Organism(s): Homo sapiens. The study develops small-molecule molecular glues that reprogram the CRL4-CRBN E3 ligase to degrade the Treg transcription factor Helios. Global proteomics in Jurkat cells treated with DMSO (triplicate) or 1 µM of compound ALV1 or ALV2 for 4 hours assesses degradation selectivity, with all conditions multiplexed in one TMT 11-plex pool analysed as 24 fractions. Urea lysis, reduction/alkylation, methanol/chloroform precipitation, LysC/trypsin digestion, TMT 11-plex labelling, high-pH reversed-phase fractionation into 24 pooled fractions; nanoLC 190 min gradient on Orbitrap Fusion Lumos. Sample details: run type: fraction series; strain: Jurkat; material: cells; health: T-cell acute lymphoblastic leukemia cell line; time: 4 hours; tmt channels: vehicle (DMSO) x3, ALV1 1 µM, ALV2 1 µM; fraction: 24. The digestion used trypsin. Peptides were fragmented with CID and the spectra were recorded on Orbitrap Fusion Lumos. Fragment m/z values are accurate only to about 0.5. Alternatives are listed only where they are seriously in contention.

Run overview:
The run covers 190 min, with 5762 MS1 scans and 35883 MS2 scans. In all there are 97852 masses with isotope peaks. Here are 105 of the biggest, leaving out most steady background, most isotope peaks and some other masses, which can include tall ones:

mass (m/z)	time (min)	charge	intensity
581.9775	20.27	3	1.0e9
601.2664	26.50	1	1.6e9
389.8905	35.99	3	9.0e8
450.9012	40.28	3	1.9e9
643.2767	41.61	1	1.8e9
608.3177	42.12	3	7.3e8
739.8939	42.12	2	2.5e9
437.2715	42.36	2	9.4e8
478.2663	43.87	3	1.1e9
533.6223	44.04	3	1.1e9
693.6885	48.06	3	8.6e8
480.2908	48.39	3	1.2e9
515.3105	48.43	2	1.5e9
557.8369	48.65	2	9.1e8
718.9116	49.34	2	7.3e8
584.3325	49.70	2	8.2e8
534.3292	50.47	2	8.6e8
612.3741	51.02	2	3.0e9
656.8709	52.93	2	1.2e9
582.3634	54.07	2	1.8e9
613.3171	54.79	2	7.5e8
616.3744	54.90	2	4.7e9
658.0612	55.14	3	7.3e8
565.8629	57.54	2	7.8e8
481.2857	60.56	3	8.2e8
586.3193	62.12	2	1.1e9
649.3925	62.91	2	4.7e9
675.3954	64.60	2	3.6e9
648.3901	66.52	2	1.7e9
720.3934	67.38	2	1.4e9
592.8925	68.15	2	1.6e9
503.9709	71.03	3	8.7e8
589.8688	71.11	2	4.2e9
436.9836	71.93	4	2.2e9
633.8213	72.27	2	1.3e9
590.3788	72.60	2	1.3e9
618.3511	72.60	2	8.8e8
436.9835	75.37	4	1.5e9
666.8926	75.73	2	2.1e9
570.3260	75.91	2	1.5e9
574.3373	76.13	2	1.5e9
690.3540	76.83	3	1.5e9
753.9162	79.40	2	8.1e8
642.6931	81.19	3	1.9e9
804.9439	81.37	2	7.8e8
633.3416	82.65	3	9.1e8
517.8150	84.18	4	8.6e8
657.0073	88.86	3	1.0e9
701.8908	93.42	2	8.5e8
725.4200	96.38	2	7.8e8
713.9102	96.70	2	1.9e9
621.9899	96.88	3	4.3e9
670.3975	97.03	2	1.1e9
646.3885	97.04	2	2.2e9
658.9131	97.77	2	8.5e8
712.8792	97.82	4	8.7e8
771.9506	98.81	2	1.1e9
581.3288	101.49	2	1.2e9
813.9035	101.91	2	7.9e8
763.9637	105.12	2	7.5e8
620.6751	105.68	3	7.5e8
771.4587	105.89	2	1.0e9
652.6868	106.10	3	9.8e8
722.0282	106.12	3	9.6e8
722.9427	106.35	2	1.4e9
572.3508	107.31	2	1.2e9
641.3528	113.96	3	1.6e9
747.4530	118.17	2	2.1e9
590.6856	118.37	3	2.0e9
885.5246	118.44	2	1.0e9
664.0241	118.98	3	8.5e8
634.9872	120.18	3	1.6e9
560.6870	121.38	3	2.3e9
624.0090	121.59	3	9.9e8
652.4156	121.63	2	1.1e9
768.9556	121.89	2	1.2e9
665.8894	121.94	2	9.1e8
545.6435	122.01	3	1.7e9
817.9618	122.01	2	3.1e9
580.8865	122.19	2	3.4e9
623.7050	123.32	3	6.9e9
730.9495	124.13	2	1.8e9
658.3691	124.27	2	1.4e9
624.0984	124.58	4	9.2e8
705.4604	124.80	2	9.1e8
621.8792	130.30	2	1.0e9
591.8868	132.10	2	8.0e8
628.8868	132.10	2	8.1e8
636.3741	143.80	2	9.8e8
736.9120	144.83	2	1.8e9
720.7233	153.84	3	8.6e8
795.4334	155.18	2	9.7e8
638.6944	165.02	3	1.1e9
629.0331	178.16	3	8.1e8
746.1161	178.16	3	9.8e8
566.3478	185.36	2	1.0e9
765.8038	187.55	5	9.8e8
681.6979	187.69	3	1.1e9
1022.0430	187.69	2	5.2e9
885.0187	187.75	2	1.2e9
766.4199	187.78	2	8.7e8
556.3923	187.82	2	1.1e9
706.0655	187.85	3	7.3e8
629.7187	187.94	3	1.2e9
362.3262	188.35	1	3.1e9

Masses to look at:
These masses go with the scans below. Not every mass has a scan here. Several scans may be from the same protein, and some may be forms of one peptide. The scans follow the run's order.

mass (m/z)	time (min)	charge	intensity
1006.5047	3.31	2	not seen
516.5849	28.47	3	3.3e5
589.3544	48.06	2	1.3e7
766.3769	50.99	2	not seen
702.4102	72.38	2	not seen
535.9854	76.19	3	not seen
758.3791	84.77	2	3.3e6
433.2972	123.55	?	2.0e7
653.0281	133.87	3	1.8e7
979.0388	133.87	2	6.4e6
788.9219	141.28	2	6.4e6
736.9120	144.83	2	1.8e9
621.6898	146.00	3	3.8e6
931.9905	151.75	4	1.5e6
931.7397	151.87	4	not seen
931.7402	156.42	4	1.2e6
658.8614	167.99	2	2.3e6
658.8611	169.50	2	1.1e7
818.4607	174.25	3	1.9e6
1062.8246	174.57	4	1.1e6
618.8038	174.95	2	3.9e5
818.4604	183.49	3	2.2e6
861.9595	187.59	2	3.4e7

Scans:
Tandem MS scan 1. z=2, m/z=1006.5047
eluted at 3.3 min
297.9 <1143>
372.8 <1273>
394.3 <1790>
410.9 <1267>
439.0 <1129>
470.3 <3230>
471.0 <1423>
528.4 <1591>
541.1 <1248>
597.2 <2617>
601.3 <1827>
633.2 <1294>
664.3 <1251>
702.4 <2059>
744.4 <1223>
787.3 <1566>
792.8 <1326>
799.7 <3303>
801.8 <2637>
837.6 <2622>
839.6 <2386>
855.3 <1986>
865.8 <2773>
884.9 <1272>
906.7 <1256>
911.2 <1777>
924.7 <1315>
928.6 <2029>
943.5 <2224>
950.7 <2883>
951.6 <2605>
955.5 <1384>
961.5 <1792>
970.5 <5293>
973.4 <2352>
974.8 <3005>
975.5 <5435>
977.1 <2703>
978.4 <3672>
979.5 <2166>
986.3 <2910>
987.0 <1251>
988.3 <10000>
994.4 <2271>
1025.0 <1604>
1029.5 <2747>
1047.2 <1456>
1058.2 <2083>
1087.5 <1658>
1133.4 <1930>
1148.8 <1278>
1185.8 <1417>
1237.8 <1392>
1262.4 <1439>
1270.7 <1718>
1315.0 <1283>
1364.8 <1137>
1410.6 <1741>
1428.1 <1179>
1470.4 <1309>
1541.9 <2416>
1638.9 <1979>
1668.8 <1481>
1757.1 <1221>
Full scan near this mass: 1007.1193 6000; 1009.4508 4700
Candidate: unassigned

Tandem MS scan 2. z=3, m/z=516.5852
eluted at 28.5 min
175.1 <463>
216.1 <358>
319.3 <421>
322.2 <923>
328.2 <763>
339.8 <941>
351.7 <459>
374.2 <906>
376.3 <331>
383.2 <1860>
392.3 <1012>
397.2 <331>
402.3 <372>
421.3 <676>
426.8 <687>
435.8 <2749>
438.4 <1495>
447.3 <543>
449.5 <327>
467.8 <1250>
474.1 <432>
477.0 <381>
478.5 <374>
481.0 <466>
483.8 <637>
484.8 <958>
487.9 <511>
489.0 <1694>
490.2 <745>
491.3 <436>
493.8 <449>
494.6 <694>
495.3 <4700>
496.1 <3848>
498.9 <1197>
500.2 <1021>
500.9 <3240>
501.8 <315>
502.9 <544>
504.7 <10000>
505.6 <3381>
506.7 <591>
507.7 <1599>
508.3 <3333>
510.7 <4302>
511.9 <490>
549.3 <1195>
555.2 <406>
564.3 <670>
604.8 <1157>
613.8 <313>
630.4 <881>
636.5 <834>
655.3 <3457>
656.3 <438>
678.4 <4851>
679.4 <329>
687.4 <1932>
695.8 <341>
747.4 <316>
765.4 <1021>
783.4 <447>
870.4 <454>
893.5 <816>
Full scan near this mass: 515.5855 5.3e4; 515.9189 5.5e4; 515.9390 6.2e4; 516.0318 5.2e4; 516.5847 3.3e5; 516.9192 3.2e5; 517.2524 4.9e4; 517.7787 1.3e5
Candidate: (tmt)-ATFESQM(ox)SVM(ox)R - secure, 99%
From: Phosphatidylinositol 4-kinase type 2-beta (PI4K2B, Q8TCG2)
Assigned peaks: 175.1 is y(1)+; 322.2 is y(2)+; 328.2 is y(5)++; 339.8 is b(4)++; 374.2 is a(2)+ or b(5)-H2O++; 383.2 is b(5)++ or y(6)-H2O++; 392.3 is y(6)++; 402.3 is b(2)+; 421.3 is y(3)+; 435.8 is y(7)++; 438.4 is b(6)-H2O++; 447.3 is b(6)++; 500.2 is y(8)++; 508.3 is y(4)+; 510.7 is precursor-H2O+++; 549.3 is b(3)+; 564.3 is b(8)++; 604.8 is b(9)-H2O++; 613.8 is b(9)++; 655.3 is y(5)+; 656.3 is y(5)+ iso1; 678.4 is b(4)+; 679.4 is b(4)+ iso1; 687.4 is b(10)++; 747.4 is b(5)-H2O+; 765.4 is b(5)+; 783.4 is y(6)+; 870.4 is y(7)+; 893.5 is b(6)+

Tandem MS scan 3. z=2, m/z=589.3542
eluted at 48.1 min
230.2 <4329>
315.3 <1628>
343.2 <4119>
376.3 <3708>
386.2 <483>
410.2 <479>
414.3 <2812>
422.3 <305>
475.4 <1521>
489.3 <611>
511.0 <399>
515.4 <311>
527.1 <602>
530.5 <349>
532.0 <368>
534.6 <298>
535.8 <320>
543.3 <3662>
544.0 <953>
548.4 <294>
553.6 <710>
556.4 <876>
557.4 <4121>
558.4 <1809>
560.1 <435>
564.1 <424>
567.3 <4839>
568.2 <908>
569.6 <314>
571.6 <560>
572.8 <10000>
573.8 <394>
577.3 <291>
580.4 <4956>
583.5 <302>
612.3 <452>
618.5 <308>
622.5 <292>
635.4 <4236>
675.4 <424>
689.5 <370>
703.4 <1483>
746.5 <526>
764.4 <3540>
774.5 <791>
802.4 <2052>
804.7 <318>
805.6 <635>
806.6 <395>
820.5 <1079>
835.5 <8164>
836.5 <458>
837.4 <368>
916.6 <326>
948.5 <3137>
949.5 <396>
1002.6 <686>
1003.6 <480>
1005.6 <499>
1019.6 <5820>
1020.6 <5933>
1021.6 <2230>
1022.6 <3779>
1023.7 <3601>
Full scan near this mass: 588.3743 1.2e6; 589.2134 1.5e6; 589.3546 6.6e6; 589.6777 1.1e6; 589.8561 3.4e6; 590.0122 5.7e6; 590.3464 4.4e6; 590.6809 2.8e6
Candidate: not identified

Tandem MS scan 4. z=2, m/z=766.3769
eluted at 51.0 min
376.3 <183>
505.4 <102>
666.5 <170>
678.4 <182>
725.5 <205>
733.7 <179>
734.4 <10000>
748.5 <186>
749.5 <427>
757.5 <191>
Candidate: (tmt)-ATFESQM(ox)SVMR - outside chance, 30%; else (tmt)-ATFESQMSVM(ox)R - outside chance, 30%; else anything else - uncertain, 40%
From: Phosphatidylinositol 4-kinase type 2-beta (PI4K2B, Q8TCG2), if the peptide is right
Assigned peaks for the leading candidate: 749.5 is y(6)-H2O+

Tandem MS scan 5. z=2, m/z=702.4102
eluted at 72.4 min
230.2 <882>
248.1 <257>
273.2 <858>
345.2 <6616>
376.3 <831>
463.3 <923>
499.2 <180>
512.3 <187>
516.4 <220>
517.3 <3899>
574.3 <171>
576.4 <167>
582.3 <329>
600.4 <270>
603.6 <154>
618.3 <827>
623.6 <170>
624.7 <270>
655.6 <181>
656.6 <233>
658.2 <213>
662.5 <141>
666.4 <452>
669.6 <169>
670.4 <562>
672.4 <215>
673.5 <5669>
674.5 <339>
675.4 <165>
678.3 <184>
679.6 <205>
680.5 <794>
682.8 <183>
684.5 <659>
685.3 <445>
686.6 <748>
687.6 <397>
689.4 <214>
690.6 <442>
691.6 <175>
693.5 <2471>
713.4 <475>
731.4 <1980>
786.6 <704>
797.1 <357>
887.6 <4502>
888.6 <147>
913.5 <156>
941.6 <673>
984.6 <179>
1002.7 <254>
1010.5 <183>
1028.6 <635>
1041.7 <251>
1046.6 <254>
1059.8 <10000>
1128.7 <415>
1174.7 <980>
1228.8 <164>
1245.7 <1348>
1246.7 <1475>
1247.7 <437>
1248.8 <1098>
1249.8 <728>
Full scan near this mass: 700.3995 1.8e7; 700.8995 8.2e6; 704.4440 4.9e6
Candidate: (tmt)-DGPDTLLSK(tmt) - favoured, 65%; else (tmt)-DGDPTLLSK(tmt) - outside chance, 25%; else (tmt)-DGPTDLLSK(tmt) - outside chance, 5%
From: Peptide YY (PYY, P10082), if the peptide is right
Assigned peaks for the leading candidate: 345.2 is b(1)+; 376.3 is y(1)+; 463.3 is y(2)+; 576.4 is y(3)+; 672.4 is y(4)-NH3+; 689.4 is y(4)+; 693.5 is precursor-H2O++; 941.6 is b(7)+; 984.6 is y(7)-H2O+; 1002.7 is y(7)+; 1028.6 is b(8)+; 1041.7 is y(8)-H2O+; 1059.8 is y(8)+

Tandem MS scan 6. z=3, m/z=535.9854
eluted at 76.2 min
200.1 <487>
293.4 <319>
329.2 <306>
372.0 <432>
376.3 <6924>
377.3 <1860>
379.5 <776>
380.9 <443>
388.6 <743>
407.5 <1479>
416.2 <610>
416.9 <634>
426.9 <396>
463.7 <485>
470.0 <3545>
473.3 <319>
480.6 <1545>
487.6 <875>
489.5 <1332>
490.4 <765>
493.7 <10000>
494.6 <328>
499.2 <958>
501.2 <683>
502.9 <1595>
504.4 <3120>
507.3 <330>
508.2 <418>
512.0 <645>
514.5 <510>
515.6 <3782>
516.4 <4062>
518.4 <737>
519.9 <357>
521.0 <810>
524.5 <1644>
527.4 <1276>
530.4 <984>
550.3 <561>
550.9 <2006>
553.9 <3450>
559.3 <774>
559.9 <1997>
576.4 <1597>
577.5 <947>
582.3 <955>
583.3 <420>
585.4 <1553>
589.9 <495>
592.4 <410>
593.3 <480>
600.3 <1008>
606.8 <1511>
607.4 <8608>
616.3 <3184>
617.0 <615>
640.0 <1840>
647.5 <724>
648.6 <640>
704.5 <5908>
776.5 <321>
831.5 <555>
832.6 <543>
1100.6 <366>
Candidate: (tmt)-VVMNSAQASIK(tmt) - secure, 99%
From: Endosome-associated-trafficking regulator 1 (ENTR1, Q96C92)
Assigned peaks: 329.2 is b(1)+; 376.3 is y(1)+; 377.3 is y(1)+ iso1; 380.9 is b(5)++; 388.6 is y(5)++; 407.5 is b(6)-H2O++; 416.2 is b(6)++; 480.6 is b(7)++; 489.5 is y(2)+; 515.6 is b(8)++ or y(8)-H2O++; 524.5 is y(8)++; 530.4 is precursor-H2O+++; 576.4 is y(3)+; 589.9 is y(9)++; 606.8 is b(10)-H2O++; 616.3 is b(10)++; 647.5 is y(4)+; 831.5 is b(6)+

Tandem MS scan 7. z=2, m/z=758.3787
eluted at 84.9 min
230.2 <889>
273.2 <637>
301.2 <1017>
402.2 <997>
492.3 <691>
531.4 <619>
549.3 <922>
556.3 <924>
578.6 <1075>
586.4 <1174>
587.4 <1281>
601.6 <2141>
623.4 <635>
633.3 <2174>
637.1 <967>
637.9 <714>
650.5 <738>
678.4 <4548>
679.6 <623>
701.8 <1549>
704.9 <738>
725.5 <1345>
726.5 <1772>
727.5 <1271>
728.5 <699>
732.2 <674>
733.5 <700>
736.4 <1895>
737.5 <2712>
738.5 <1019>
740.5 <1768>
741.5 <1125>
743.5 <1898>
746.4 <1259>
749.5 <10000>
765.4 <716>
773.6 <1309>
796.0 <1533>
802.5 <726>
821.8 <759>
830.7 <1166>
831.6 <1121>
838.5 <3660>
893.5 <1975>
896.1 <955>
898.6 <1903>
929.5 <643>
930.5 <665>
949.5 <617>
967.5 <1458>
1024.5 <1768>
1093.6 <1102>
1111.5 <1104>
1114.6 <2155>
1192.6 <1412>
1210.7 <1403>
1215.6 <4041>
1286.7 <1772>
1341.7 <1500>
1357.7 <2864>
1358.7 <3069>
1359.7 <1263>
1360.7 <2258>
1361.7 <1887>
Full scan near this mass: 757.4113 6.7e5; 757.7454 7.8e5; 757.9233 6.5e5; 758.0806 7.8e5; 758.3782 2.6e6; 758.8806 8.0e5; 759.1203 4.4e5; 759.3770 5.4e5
Against scan 2, this peptide measures about 31.99 Da lighter. Recurring here: that scan's b(2)+, b(3)+, b(4)+, b(5)+ and b(6)+. Shifted by that mass: that scan's y(5)+ to 623.4, y(7)+ to 838.5.
Candidate: (tmt)-ATFESQMSVMR - secure, 99%
From: Phosphatidylinositol 4-kinase type 2-beta (PI4K2B, Q8TCG2)
Assigned peaks: 273.2 is a(1)+; 301.2 is b(1)+; 402.2 is b(2)+; 492.3 is y(4)+; 531.4 is b(3)-H2O+; 549.3 is b(3)+; 623.4 is y(5)+; 650.5 is a(4)+; 678.4 is b(4)+; 679.6 is b(4)+ iso1; 733.5 is y(6)-H2O+; 737.5 is a(5)+; 749.5 is precursor-H2O++; 765.4 is b(5)+; 838.5 is y(7)+; 893.5 is b(6)+; 949.5 is y(8)-H2O+; 967.5 is y(8)+; 1024.5 is b(7)+; 1093.6 is b(8)-H2O+; 1111.5 is b(8)+; 1114.6 is y(9)+; 1192.6 is b(9)-H2O+; 1210.7 is b(9)+; 1215.6 is y(10)+; 1341.7 is b(10)+

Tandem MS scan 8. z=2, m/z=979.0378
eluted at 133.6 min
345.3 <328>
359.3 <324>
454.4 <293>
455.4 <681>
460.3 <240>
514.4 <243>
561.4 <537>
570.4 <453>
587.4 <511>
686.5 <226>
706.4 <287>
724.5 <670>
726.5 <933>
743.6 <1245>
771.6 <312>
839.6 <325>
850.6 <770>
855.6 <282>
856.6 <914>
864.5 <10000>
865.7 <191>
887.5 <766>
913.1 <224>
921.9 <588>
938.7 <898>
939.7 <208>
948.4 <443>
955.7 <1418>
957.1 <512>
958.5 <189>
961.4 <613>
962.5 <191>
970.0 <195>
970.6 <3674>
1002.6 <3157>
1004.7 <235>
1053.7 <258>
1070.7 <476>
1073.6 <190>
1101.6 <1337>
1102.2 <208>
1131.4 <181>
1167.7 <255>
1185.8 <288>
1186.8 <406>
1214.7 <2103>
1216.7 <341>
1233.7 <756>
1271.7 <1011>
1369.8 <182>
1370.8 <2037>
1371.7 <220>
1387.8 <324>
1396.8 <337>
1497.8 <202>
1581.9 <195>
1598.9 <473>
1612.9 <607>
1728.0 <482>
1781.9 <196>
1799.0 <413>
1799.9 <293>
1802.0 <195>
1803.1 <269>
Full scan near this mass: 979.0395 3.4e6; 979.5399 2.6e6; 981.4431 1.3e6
Candidate: (tmt)-ETTYYDVLGVK(tmt)PN - secure, 99%
From: DnaJ homolog subfamily A member 1 (DNAJA1, P31689)
Assigned peaks: 359.3 is b(1)+; 460.3 is b(2)+; 561.4 is b(3)+; 570.4 is y(3)-NH3+; 587.4 is y(3)+; 686.5 is y(4)+; 706.4 is b(4)-H2O+; 724.5 is b(4)+; 726.5 is y(5)-NH3+; 743.6 is y(5)+; 839.6 is y(6)-NH3+; 856.6 is y(6)+; 864.5 is b(11)++; 887.5 is b(5)+; 913.1 is b(12)++; 938.7 is y(7)-NH3+; 939.7 is y(7)-NH3+ iso1; 955.7 is y(7)+; 1002.6 is b(6)+; 1053.7 is y(8)-NH3+; 1070.7 is y(8)+; 1101.6 is b(7)+; 1186.8 is a(8)+; 1214.7 is b(8)+; 1216.7 is y(9)-NH3+; 1233.7 is y(9)+; 1271.7 is b(9)+; 1370.8 is b(10)+; 1371.7 is b(10)+ iso1; 1396.8 is y(10)+; 1497.8 is y(11)+; 1581.9 is y(12)-NH3+; 1598.9 is y(12)+; 1728.0 is b(11)+

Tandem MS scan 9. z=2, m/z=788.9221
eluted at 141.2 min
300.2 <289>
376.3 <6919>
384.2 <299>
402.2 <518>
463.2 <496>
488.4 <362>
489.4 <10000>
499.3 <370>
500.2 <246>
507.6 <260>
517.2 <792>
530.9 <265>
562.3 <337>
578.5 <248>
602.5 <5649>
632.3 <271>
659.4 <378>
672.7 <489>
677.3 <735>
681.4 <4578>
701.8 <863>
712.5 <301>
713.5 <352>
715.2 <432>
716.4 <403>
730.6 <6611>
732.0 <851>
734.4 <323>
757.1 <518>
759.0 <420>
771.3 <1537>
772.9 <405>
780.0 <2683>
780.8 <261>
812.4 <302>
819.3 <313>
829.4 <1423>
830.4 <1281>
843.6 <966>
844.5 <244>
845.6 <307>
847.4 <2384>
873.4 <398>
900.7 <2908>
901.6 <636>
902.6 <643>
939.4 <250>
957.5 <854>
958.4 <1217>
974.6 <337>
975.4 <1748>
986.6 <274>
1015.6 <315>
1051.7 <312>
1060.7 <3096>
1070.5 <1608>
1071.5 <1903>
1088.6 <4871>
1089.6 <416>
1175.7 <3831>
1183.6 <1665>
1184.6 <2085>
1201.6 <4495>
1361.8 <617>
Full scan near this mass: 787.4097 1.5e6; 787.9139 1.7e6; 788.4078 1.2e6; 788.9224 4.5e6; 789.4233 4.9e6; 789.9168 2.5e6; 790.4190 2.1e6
Candidate: NTWDC(cam)GLQILK(tmt) - secure, 99%
From: Tricarboxylate transport protein, mitochondrial (SLC25A1, P53007)
Assigned peaks: 376.3 is y(1)+; 384.2 is b(3)-H2O+; 402.2 is b(3)+; 489.4 is y(2)+; 499.3 is b(4)-H2O+; 517.2 is b(4)+; 530.9 is y(7)++; 602.5 is y(3)+; 659.4 is b(5)-H2O+; 677.3 is b(5)+; 681.4 is y(9)++; 712.5 is y(4)-H2O+; 713.5 is y(4)-NH3+; 730.6 is y(4)+; 732.0 is y(10)++; 734.4 is b(6)+; 780.0 is precursor-H2O++; 829.4 is b(7)-H2O+; 843.6 is y(5)+; 844.5 is y(5)+ iso1; 847.4 is b(7)+; 900.7 is y(6)+; 901.6 is y(6)+ iso1; 957.5 is b(8)-H2O+; 958.4 is b(8)-NH3+; 975.4 is b(8)+; 1060.7 is y(7)+; 1070.5 is b(9)-H2O+; 1071.5 is b(9)-NH3+; 1088.6 is b(9)+; 1089.6 is b(9)+ iso1; 1175.7 is y(8)+; 1183.6 is b(10)-H2O+; 1184.6 is b(10)-NH3+; 1201.6 is b(10)+; 1361.8 is y(9)+

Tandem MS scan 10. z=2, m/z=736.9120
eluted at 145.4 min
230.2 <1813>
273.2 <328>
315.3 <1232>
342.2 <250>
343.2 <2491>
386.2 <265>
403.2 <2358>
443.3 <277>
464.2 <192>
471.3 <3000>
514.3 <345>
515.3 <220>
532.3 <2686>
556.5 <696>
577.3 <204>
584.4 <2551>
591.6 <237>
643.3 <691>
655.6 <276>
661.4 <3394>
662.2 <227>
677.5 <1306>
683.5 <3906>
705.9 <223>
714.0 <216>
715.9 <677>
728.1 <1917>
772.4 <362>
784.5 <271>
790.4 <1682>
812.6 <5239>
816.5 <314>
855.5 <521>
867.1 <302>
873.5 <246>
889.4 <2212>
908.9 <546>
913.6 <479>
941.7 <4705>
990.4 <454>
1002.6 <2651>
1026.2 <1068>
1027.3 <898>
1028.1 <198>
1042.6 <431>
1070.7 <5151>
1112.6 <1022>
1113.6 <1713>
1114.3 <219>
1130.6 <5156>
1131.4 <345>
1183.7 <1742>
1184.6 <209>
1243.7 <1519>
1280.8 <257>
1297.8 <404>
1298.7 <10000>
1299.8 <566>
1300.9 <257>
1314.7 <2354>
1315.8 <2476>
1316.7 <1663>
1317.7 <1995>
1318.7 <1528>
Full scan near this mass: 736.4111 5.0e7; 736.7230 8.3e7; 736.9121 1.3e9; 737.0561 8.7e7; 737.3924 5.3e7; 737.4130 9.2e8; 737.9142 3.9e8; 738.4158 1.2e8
Candidate: (tmt)-IQLVEEELDR - secure, 99%
From: Tropomyosin alpha-4 chain (TPM4, P67936) (or a close relative)
Assigned peaks: 273.2 is y(2)-NH3+; 315.3 is a(1)+; 343.2 is b(1)+; 386.2 is y(3)-NH3+; 403.2 is y(3)+; 443.3 is a(2)+; 471.3 is b(2)+; 514.3 is y(4)-H2O+; 532.3 is y(4)+; 556.5 is a(3)+; 584.4 is b(3)+; 643.3 is y(5)-H2O+; 655.6 is a(4)+; 661.4 is y(5)+; 662.2 is y(5)+ iso1; 683.5 is b(4)+; 728.1 is precursor-H2O++; 772.4 is y(6)-H2O+; 784.5 is a(5)+; 790.4 is y(6)+; 812.6 is b(5)+; 889.4 is y(7)+; 913.6 is a(6)+; 941.7 is b(6)+; 1002.6 is y(8)+; 1042.6 is a(7)+; 1070.7 is b(7)+; 1112.6 is y(9)-H2O+; 1113.6 is y(9)-NH3+; 1130.6 is y(9)+; 1131.4 is y(9)+ iso1; 1183.7 is b(8)+; 1184.6 is b(8)+ iso1; 1280.8 is b(9)-H2O+; 1298.7 is b(9)+; 1299.8 is b(9)+ iso1

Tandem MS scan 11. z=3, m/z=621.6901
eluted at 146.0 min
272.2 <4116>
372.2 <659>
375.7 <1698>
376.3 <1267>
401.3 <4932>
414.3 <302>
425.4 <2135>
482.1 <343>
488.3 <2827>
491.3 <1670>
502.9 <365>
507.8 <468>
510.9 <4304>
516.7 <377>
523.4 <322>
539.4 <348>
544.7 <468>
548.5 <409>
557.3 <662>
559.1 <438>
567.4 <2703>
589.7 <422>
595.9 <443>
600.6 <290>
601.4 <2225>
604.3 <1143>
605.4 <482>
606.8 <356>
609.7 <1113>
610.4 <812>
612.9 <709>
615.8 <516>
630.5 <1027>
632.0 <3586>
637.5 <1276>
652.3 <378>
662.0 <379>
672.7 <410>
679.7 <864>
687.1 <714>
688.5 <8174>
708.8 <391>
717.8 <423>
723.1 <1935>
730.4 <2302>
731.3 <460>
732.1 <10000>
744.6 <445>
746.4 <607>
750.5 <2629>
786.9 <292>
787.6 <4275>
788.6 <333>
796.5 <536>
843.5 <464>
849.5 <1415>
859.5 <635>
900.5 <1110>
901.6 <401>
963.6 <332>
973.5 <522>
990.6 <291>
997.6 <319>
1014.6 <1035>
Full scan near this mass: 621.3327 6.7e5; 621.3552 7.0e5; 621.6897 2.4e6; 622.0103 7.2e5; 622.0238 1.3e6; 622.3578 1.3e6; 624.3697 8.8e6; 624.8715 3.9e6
Candidate: (tmt)-AAPPALVNGLELSEPR - secure, 99%
From: Deformed epidermal autoregulatory factor 1 homolog (DEAF1, O75398)
Assigned peaks: 272.2 is y(2)+; 372.2 is b(2)+; 401.3 is y(3)+; 425.4 is b(7)++; 488.3 is y(4)+; 507.8 is y(9)++; 510.9 is b(9)++; 557.3 is y(10)++; 567.4 is b(10)++; 601.4 is y(5)+; 632.0 is b(11)++; 637.5 is b(5)+; 679.7 is b(12)-H2O++; 688.5 is b(12)++; 723.1 is b(13)-H2O++; 730.4 is y(6)+; 731.3 is y(6)+ iso1; 732.1 is b(13)++; 746.4 is y(14)++; 750.5 is b(6)+; 787.6 is b(14)-H2O++; 796.5 is b(14)++; 843.5 is y(7)+; 849.5 is b(7)+; 900.5 is y(8)+; 901.6 is y(8)+ iso1; 963.6 is b(8)+; 1014.6 is y(9)+

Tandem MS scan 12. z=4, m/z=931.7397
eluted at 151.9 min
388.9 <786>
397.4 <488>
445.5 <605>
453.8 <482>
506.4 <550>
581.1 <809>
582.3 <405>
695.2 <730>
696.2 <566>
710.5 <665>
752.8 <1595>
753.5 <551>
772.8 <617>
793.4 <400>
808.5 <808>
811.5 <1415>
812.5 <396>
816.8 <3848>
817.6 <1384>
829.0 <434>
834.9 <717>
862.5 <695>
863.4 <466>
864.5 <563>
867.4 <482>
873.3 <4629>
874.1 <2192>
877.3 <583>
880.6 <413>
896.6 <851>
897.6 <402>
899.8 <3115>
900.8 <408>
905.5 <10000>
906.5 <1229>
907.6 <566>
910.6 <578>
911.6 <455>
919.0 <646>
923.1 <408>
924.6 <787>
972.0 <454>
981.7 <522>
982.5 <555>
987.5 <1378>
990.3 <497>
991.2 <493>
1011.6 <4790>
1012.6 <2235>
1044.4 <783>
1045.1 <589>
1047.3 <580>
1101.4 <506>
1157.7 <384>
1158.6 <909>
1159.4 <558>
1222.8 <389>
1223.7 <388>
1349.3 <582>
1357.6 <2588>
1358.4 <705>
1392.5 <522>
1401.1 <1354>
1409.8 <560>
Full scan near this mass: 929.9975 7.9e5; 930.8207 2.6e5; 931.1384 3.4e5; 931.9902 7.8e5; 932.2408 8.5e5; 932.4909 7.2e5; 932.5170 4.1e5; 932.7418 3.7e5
Candidate: (tmt)-PGPTQTLSPNGENNNDIIQDNN(deam)GTIIPFRK(tmt) - favoured, 75%; else (tmt)-PGPTQTLSPNGENNNDIIQDN(deam)NGTIIPFRK(tmt) - outside chance, 10%; else anything else - outside chance, 15%
From: Microtubule-associated protein RP/EB family member 2 (MAPRE2, Q15555)
Assigned peaks for the leading candidate: 581.1 is y(8)++; 710.5 is b(5)+; 793.4 is b(6)-H2O+; 811.5 is b(6)+; 812.5 is b(6)+ iso1; 816.8 is y(12)++; 873.3 is y(21)+++; 896.6 is a(7)+; 905.5 is y(22)+++; 924.6 is b(7)+; 987.5 is y(15)++; 1011.6 is b(8)+; 1012.6 is b(8)+ iso1; 1158.6 is y(18)++; 1222.8 is b(10)+; 1357.6 is y(22)++; 1401.1 is y(23)++

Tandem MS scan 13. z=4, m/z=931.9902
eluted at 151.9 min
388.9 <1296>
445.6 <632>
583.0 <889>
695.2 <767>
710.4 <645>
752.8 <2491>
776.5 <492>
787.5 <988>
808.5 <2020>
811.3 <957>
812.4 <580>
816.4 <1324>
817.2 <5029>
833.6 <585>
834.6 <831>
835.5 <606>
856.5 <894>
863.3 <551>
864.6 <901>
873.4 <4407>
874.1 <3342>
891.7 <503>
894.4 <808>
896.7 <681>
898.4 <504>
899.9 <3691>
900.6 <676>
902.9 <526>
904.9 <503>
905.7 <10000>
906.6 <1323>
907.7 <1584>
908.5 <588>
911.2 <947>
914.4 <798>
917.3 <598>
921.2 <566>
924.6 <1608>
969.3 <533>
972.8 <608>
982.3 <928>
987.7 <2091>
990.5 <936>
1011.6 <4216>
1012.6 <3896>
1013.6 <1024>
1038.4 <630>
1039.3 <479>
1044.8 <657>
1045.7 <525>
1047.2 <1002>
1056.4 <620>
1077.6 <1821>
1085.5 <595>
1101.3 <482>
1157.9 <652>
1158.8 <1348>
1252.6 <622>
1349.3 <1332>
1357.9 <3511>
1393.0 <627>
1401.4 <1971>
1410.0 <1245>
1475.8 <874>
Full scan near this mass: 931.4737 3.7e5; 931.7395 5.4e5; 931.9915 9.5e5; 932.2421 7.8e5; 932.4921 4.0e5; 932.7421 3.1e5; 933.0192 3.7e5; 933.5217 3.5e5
Candidate: (tmt)-PGPTQTLSPN(deam)GENNNDIIQDNNGTIIPFRK(tmt) with an M+1 precursor - outside chance, 30%; else (tmt)-PGPTQTLSPNGENNNDIIQDNN(deam)GTIIPFRK(tmt) with an M+1 precursor - outside chance, 20%; else (tmt)-PGPTQTLSPNGENNN(deam)DIIQDNNGTIIPFRK(tmt) with an M+1 precursor - outside chance, 10%; else (tmt)-PGPTQTLSPNGEN(deam)NNDIIQDNNGTIIPFRK(tmt) with an M+1 precursor - outside chance, 10%; else anything else - outside chance, 30%
From: Microtubule-associated protein RP/EB family member 2 (MAPRE2, Q15555), if the peptide is right
Assigned peaks for the leading candidate: 388.9 is y(4)++; 445.6 is y(5)++; 695.2 is y(10)++; 710.4 is b(5)+; 752.8 is y(11)++; 776.5 is y(4)+; 811.3 is b(6)+; 812.4 is b(6)+ iso1; 816.4 is y(12)++; 834.6 is y(20)+++; 896.7 is a(7)+; 907.7 is b(7)-NH3+; 924.6 is b(7)+; 990.5 is b(17)++; 1011.6 is b(8)+; 1047.2 is b(18)++; 1101.3 is y(17)++

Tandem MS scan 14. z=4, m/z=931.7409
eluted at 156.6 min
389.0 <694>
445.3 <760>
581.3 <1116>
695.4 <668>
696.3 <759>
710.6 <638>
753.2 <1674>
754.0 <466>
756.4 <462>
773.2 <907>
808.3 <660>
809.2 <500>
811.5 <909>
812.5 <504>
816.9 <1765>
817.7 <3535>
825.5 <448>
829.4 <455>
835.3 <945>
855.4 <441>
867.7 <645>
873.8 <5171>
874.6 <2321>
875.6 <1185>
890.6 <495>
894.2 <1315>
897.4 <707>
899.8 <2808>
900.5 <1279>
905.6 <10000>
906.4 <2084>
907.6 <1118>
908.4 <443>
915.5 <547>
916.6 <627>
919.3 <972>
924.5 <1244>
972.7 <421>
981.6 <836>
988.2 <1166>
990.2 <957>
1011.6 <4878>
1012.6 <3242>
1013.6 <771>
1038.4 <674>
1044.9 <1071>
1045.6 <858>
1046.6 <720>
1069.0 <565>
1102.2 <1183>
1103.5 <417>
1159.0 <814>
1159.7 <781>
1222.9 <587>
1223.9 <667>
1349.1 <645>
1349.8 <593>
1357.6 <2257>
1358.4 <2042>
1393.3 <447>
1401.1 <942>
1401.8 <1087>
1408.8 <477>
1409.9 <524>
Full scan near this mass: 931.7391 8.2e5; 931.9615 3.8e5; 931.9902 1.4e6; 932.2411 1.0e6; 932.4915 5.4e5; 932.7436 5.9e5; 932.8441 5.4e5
Candidate: (tmt)-PGPTQTLSPNGENNNDIIQDNN(deam)GTIIPFRK(tmt) - favoured, 75%; else (tmt)-PGPTQTLSPNGENNNDIIQDN(deam)NGTIIPFRK(tmt) - outside chance, 15%
From: Microtubule-associated protein RP/EB family member 2 (MAPRE2, Q15555)
Assigned peaks for the leading candidate: 445.3 is y(5)++; 695.4 is y(10)++; 710.6 is b(5)+; 753.2 is y(11)++; 811.5 is b(6)+; 812.5 is b(6)+ iso1; 816.9 is y(12)++; 873.8 is y(13)++; 905.6 is y(22)+++; 924.5 is b(7)+; 990.2 is b(17)++; 1011.6 is b(8)+; 1012.6 is b(8)+ iso1; 1044.9 is y(16)++; 1103.5 is y(7)+; 1159.0 is y(18)++ or b(20)-H2O++; 1357.6 is y(22)++; 1401.1 is y(23)++; 1408.8 is b(12)+

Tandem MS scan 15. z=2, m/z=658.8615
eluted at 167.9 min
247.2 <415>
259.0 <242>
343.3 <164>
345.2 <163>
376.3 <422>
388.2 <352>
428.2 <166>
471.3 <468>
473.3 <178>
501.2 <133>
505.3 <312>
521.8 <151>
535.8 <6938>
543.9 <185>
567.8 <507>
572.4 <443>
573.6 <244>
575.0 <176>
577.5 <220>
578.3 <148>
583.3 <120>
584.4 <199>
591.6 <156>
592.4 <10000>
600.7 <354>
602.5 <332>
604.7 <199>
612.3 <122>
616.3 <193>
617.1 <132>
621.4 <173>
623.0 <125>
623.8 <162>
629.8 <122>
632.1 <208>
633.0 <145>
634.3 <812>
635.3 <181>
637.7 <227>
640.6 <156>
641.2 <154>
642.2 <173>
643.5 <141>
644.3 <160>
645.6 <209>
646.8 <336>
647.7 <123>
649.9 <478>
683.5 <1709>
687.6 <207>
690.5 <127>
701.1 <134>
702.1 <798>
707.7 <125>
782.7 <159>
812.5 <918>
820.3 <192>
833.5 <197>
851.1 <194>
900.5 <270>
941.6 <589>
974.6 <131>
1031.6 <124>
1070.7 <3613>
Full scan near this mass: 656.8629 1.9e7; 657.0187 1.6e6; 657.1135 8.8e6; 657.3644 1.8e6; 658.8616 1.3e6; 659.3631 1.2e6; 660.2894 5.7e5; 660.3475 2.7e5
Compared with scan 10, the neutral mass is about 156.10 Da lighter. Recurring here: that scan's b(2)+, b(4)+, b(5)+, b(6)+ and b(7)+. Shifted by that mass: scan 10's y(3)+ to 247.2 (y(2)+ here), y(4)+ to 376.3 (y(3)+ here), y(5)+ to 505.3 (y(4)+ here), y(6)+ to 634.3 (y(5)+ here).
Candidate: (tmt)-IQLVEEELD - secure, 99%
From: Tropomyosin alpha-4 chain (TPM4, P67936) (or a close relative)
Assigned peaks: 247.2 is y(2)+; 376.3 is y(3)+; 471.3 is b(2)+; 505.3 is y(4)+; 634.3 is y(5)+; 635.3 is y(5)+ iso1; 649.9 is precursor-H2O++; 683.5 is b(4)+; 812.5 is b(5)+; 941.6 is b(6)+; 1070.7 is b(7)+

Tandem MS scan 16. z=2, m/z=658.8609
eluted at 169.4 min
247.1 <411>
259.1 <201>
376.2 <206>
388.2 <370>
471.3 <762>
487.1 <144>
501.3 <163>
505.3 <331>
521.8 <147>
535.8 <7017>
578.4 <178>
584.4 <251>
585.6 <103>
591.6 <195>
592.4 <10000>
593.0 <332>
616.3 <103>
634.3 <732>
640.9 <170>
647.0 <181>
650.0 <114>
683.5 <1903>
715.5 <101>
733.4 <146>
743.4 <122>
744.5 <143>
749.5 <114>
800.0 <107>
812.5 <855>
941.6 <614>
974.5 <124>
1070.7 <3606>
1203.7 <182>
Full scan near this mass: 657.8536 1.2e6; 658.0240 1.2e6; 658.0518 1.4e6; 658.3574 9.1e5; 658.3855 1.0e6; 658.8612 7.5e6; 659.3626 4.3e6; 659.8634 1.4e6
The same precursor as scan 15. Recurring here: scan 15's b(4)+, b(5)+, b(6)+, b(7)+, y(2)+, y(3)+, y(4)+ and y(5)+.
Candidate: (tmt)-IQLVEEELD - secure, 99%
From: Tropomyosin alpha-4 chain (TPM4, P67936) (or a close relative)
Assigned peaks: 247.1 is y(2)+; 376.2 is y(3)+; 471.3 is b(2)+; 505.3 is y(4)+; 584.4 is b(3)+; 634.3 is y(5)+; 683.5 is b(4)+; 812.5 is b(5)+; 941.6 is b(6)+; 1070.7 is b(7)+

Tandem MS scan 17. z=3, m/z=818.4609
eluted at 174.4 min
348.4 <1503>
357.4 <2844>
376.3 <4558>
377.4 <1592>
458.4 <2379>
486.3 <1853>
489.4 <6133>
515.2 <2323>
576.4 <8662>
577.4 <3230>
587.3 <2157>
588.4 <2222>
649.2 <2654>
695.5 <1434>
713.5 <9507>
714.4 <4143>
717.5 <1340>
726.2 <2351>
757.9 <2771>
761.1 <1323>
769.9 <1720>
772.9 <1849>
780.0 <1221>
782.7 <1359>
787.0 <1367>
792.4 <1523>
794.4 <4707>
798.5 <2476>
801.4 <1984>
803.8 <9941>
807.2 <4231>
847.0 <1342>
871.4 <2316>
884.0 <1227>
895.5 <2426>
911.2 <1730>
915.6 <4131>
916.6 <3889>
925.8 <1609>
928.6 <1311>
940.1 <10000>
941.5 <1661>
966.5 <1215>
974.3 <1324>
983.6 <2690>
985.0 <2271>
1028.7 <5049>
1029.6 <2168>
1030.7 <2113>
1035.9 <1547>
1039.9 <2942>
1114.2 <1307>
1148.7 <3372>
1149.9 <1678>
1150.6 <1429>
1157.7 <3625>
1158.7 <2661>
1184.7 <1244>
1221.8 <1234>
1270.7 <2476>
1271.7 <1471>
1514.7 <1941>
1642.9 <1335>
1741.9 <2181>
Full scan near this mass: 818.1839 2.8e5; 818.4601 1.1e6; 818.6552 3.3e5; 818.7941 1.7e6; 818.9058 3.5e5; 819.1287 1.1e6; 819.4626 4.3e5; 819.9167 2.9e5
Candidate: (tmt)-DLETQVIQ(deam)LNEQVHSLK(tmt) - uncertain, 45%; else (tmt)-DLETQVIQLNEQ(deam)VHSLK(tmt) - outside chance, 35%; else (tmt)-DLETQVIQLN(deam)EQVHSLK(tmt) - outside chance, 10%; else (tmt)-DLETQ(deam)VIQLNEQVHSLK(tmt) - outside chance, 5%
From: Microtubule-associated protein RP/EB family member 2 (MAPRE2, Q15555)
Assigned peaks for the leading candidate: 357.4 is y(4)++; 376.3 is y(1)+; 377.4 is y(1)+ iso1; 458.4 is b(2)+; 489.4 is y(2)+; 576.4 is y(3)+; 577.4 is y(3)+ iso1; 587.3 is b(3)+; 649.2 is y(9)++; 695.5 is y(4)-H2O+; 713.5 is y(4)+; 714.4 is y(4)+ iso1; 757.9 is b(11)++; 761.1 is y(11)-H2O++; 769.9 is y(11)++; 798.5 is b(5)-H2O+; 871.4 is b(13)++; 884.0 is y(13)++; 915.6 is b(6)+; 1028.7 is b(7)+; 1029.6 is b(7)+ iso1; 1039.9 is b(16)++; 1157.7 is b(8)+; 1158.7 is b(8)+ iso1; 1270.7 is b(9)+; 1271.7 is b(9)+ iso1

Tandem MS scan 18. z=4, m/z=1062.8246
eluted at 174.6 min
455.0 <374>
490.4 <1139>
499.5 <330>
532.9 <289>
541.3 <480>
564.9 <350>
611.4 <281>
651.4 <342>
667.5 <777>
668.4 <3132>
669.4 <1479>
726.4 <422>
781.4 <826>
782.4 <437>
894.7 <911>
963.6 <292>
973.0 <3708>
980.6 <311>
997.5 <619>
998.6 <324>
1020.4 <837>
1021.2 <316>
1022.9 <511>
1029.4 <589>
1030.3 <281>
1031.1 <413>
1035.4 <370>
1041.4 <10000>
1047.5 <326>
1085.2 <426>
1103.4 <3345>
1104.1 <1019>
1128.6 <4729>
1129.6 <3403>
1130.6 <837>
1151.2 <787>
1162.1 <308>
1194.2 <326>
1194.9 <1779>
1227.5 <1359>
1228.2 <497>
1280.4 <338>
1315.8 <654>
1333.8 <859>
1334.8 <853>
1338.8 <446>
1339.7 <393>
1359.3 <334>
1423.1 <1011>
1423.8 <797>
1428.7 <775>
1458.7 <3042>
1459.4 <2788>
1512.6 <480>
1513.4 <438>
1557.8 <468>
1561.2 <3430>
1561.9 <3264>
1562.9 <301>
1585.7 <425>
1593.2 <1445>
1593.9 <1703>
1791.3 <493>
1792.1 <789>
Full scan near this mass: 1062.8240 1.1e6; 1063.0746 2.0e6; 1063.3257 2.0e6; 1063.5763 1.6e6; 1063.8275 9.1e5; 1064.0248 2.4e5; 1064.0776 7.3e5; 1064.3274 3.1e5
Candidate: (tmt)-GQPVDLSAMPPAPEDLK(tmt)PQQASQAPTAPSVIPPAVER - probable, 90%
From: Coiled-coil and C2 domain-containing protein 1B (CC2D1B, Q5T0F9)
Assigned peaks: 532.9 is y(10)++; 611.4 is b(4)+; 651.4 is y(6)-NH3+; 667.5 is y(13)++; 668.4 is y(6)+; 669.4 is y(6)+ iso1; 726.4 is b(5)+; 781.4 is y(7)+; 782.4 is y(7)+ iso1; 980.6 is b(8)-NH3+; 997.5 is b(8)+; 998.6 is b(8)+ iso1; 1022.9 is y(20)++; 1103.4 is b(17)++; 1128.6 is b(9)+; 1129.6 is b(9)+ iso1; 1333.8 is y(13)+; 1334.8 is y(13)+ iso1; 1423.1 is b(23)++; 1458.7 is b(24)++; 1512.6 is y(27)++; 1561.2 is y(28)++; 1593.2 is b(27)++; 1791.3 is b(31)++

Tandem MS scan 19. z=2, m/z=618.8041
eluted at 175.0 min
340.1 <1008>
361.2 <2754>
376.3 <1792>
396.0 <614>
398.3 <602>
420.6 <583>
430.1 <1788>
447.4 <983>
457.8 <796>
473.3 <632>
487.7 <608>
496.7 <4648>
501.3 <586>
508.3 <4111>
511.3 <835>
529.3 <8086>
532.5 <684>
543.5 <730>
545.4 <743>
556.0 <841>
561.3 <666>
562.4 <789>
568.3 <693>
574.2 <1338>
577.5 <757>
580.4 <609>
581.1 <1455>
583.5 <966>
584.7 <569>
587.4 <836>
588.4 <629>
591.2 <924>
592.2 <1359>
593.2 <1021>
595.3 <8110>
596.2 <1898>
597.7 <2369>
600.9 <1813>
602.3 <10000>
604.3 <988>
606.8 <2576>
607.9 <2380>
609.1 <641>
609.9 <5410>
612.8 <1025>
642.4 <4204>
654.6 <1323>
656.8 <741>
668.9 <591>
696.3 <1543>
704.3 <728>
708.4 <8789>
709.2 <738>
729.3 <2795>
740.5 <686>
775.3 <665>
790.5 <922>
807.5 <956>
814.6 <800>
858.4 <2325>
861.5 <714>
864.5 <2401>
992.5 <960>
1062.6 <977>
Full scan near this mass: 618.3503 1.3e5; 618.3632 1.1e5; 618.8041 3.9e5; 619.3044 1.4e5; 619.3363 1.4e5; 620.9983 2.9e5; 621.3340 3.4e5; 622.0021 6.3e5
Candidate: none found

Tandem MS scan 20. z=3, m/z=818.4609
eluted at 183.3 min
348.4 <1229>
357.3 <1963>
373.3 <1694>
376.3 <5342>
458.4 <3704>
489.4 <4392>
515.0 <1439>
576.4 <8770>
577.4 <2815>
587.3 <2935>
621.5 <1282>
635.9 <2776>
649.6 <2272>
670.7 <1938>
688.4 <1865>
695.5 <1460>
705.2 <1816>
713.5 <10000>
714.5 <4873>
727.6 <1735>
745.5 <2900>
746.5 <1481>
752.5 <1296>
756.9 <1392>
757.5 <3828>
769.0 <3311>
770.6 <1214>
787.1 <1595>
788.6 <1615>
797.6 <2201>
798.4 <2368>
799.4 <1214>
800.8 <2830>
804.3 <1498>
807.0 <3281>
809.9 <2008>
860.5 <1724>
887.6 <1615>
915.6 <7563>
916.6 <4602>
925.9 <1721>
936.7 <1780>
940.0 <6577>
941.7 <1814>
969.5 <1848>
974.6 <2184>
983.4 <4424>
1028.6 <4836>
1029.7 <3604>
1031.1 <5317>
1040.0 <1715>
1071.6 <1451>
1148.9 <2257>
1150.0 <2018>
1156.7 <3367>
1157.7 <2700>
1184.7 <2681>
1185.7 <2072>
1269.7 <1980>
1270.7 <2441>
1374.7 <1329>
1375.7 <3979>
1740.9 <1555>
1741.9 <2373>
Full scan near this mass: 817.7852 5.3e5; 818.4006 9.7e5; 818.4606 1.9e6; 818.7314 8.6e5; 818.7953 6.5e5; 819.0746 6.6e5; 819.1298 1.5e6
Candidate: (tmt)-DLETQVIQLNEQ(deam)VHSLK(tmt) - favoured, 80%; else (tmt)-DLETQVIQLN(deam)EQVHSLK(tmt) - outside chance, 15%
From: Microtubule-associated protein RP/EB family member 2 (MAPRE2, Q15555)
Assigned peaks for the leading candidate: 357.3 is y(4)++; 376.3 is y(1)+; 458.4 is b(2)+ or b(6)++; 489.4 is y(2)+; 515.0 is b(7)++; 576.4 is y(3)+; 577.4 is y(3)+ iso1; 587.3 is b(3)+; 649.6 is y(9)++; 688.4 is b(4)+; 695.5 is y(4)-H2O+; 713.5 is y(4)+; 714.5 is y(4)+ iso1; 756.9 is b(11)++; 798.4 is b(5)-H2O+; 887.6 is a(6)+; 915.6 is b(6)+; 916.6 is b(6)+ iso1; 940.0 is b(14)++; 941.7 is y(6)+; 983.4 is b(15)++; 1028.6 is b(7)+; 1029.7 is b(7)+ iso1; 1040.0 is b(16)++; 1156.7 is b(8)+; 1157.7 is b(8)+ iso1; 1184.7 is y(8)+; 1185.7 is y(8)+ iso1; 1269.7 is b(9)+; 1740.9 is b(13)+

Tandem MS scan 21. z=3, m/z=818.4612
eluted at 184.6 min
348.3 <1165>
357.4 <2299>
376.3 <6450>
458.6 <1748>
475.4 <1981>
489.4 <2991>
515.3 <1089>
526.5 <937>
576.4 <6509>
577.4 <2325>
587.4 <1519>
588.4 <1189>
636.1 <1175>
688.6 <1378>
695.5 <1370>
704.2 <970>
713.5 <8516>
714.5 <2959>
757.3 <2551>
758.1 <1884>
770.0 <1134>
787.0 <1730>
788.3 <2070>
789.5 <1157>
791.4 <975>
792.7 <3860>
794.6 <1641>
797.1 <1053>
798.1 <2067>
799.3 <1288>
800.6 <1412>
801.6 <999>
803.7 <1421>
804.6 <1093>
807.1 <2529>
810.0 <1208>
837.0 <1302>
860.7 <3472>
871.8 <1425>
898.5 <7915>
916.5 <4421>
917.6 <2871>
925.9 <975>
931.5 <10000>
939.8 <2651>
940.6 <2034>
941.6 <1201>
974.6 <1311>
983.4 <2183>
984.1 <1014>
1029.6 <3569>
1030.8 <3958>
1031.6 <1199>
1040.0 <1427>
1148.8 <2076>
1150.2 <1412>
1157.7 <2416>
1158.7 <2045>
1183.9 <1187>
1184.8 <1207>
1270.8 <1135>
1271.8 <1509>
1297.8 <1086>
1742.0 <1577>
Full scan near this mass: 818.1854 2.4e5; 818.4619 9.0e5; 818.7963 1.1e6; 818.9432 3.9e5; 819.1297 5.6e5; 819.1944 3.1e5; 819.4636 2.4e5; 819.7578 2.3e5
Candidate: (tmt)-DLETQ(deam)VIQLNEQVHSLK(tmt) - probable, 90%
From: Microtubule-associated protein RP/EB family member 2 (MAPRE2, Q15555)
Assigned peaks: 357.4 is y(4)++; 376.3 is y(1)+; 489.4 is y(2)+; 576.4 is y(3)+; 577.4 is y(3)+ iso1; 587.4 is b(3)+; 636.1 is b(9)++; 688.6 is b(4)+; 695.5 is y(4)-H2O+; 713.5 is y(4)+; 714.5 is y(4)+ iso1; 757.3 is b(11)++; 794.6 is y(5)-H2O+; 810.0 is y(12)-H2O++; 898.5 is b(6)-H2O+; 916.5 is b(6)+; 917.6 is b(6)+ iso1; 939.8 is b(14)++; 940.6 is y(6)+; 941.6 is y(6)+ iso1; 983.4 is b(15)++; 1029.6 is b(7)+; 1030.8 is b(16)-H2O++; 1040.0 is b(16)++; 1157.7 is b(8)+; 1158.7 is b(8)+ iso1; 1270.8 is b(9)+

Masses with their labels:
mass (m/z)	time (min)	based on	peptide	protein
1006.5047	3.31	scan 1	unknown	-
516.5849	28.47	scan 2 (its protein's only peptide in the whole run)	(tmt)-ATFESQM(ox)SVM(ox)R	PI4K2B (rests on one peptide)
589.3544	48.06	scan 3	unknown	-
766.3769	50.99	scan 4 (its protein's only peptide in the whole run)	(tmt)-ATFESQM(ox)SVMR (only a guess)	PI4K2B, if the peptide is right (rests on one peptide)
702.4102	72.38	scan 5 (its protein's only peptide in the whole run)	(tmt)-DGPDTLLSK(tmt) (uncertain)	PYY, if the peptide is right (rests on one peptide)
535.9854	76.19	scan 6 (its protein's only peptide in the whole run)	(tmt)-VVMNSAQASIK(tmt)	ENTR1 (rests on one peptide)
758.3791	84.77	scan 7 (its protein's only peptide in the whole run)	(tmt)-ATFESQMSVMR	PI4K2B (rests on one peptide)
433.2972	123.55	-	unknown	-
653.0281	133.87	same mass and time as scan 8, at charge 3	(tmt)-ETTYYDVLGVK(tmt)PN	DNAJA1
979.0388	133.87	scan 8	(tmt)-ETTYYDVLGVK(tmt)PN	DNAJA1
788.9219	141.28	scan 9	NTWDC(cam)GLQILK(tmt)	SLC25A1
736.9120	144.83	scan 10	(tmt)-IQLVEEELDR	TPM4 (or a close relative)
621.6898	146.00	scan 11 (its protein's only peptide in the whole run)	(tmt)-AAPPALVNGLELSEPR	DEAF1 (rests on one peptide)
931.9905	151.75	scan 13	(tmt)-PGPTQTLSPN(deam)GENNNDIIQDNNGTIIPFRK(tmt) with an M+1 precursor (only a guess)	MAPRE2, if the peptide is right
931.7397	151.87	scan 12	(tmt)-PGPTQTLSPNGENNNDIIQDNN(deam)GTIIPFRK(tmt) (site uncertain)	MAPRE2
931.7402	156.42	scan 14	(tmt)-PGPTQTLSPNGENNNDIIQDNN(deam)GTIIPFRK(tmt) (site uncertain)	MAPRE2
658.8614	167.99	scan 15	(tmt)-IQLVEEELD	TPM4 (or a close relative)
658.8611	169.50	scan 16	(tmt)-IQLVEEELD	TPM4 (or a close relative)
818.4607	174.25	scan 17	(tmt)-DLETQVIQ(deam)LNEQVHSLK(tmt) (site uncertain)	MAPRE2
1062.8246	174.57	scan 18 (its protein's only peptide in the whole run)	(tmt)-GQPVDLSAMPPAPEDLK(tmt)PQQASQAPTAPSVIPPAVER	CC2D1B (rests on one peptide)
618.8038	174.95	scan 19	unknown	-
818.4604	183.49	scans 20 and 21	(tmt)-DLETQ(deam)VIQLNEQVHSLK(tmt)	MAPRE2
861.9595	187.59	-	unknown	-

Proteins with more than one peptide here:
- Scans 10, 15 and 16: 2 peptides of Tropomyosin alpha-4 chain (TPM4, P67936). These scans cover residues 56-65 of its 248 residues. Each could also come from a close relative.
- Scans 12, 14, 17, 20 and 21: 2 peptides of Microtubule-associated protein RP/EB family member 2 (MAPRE2, Q15555). These scans cover residues 2-31 and 239-255 of its 327 residues. Scan 13 may belong here too.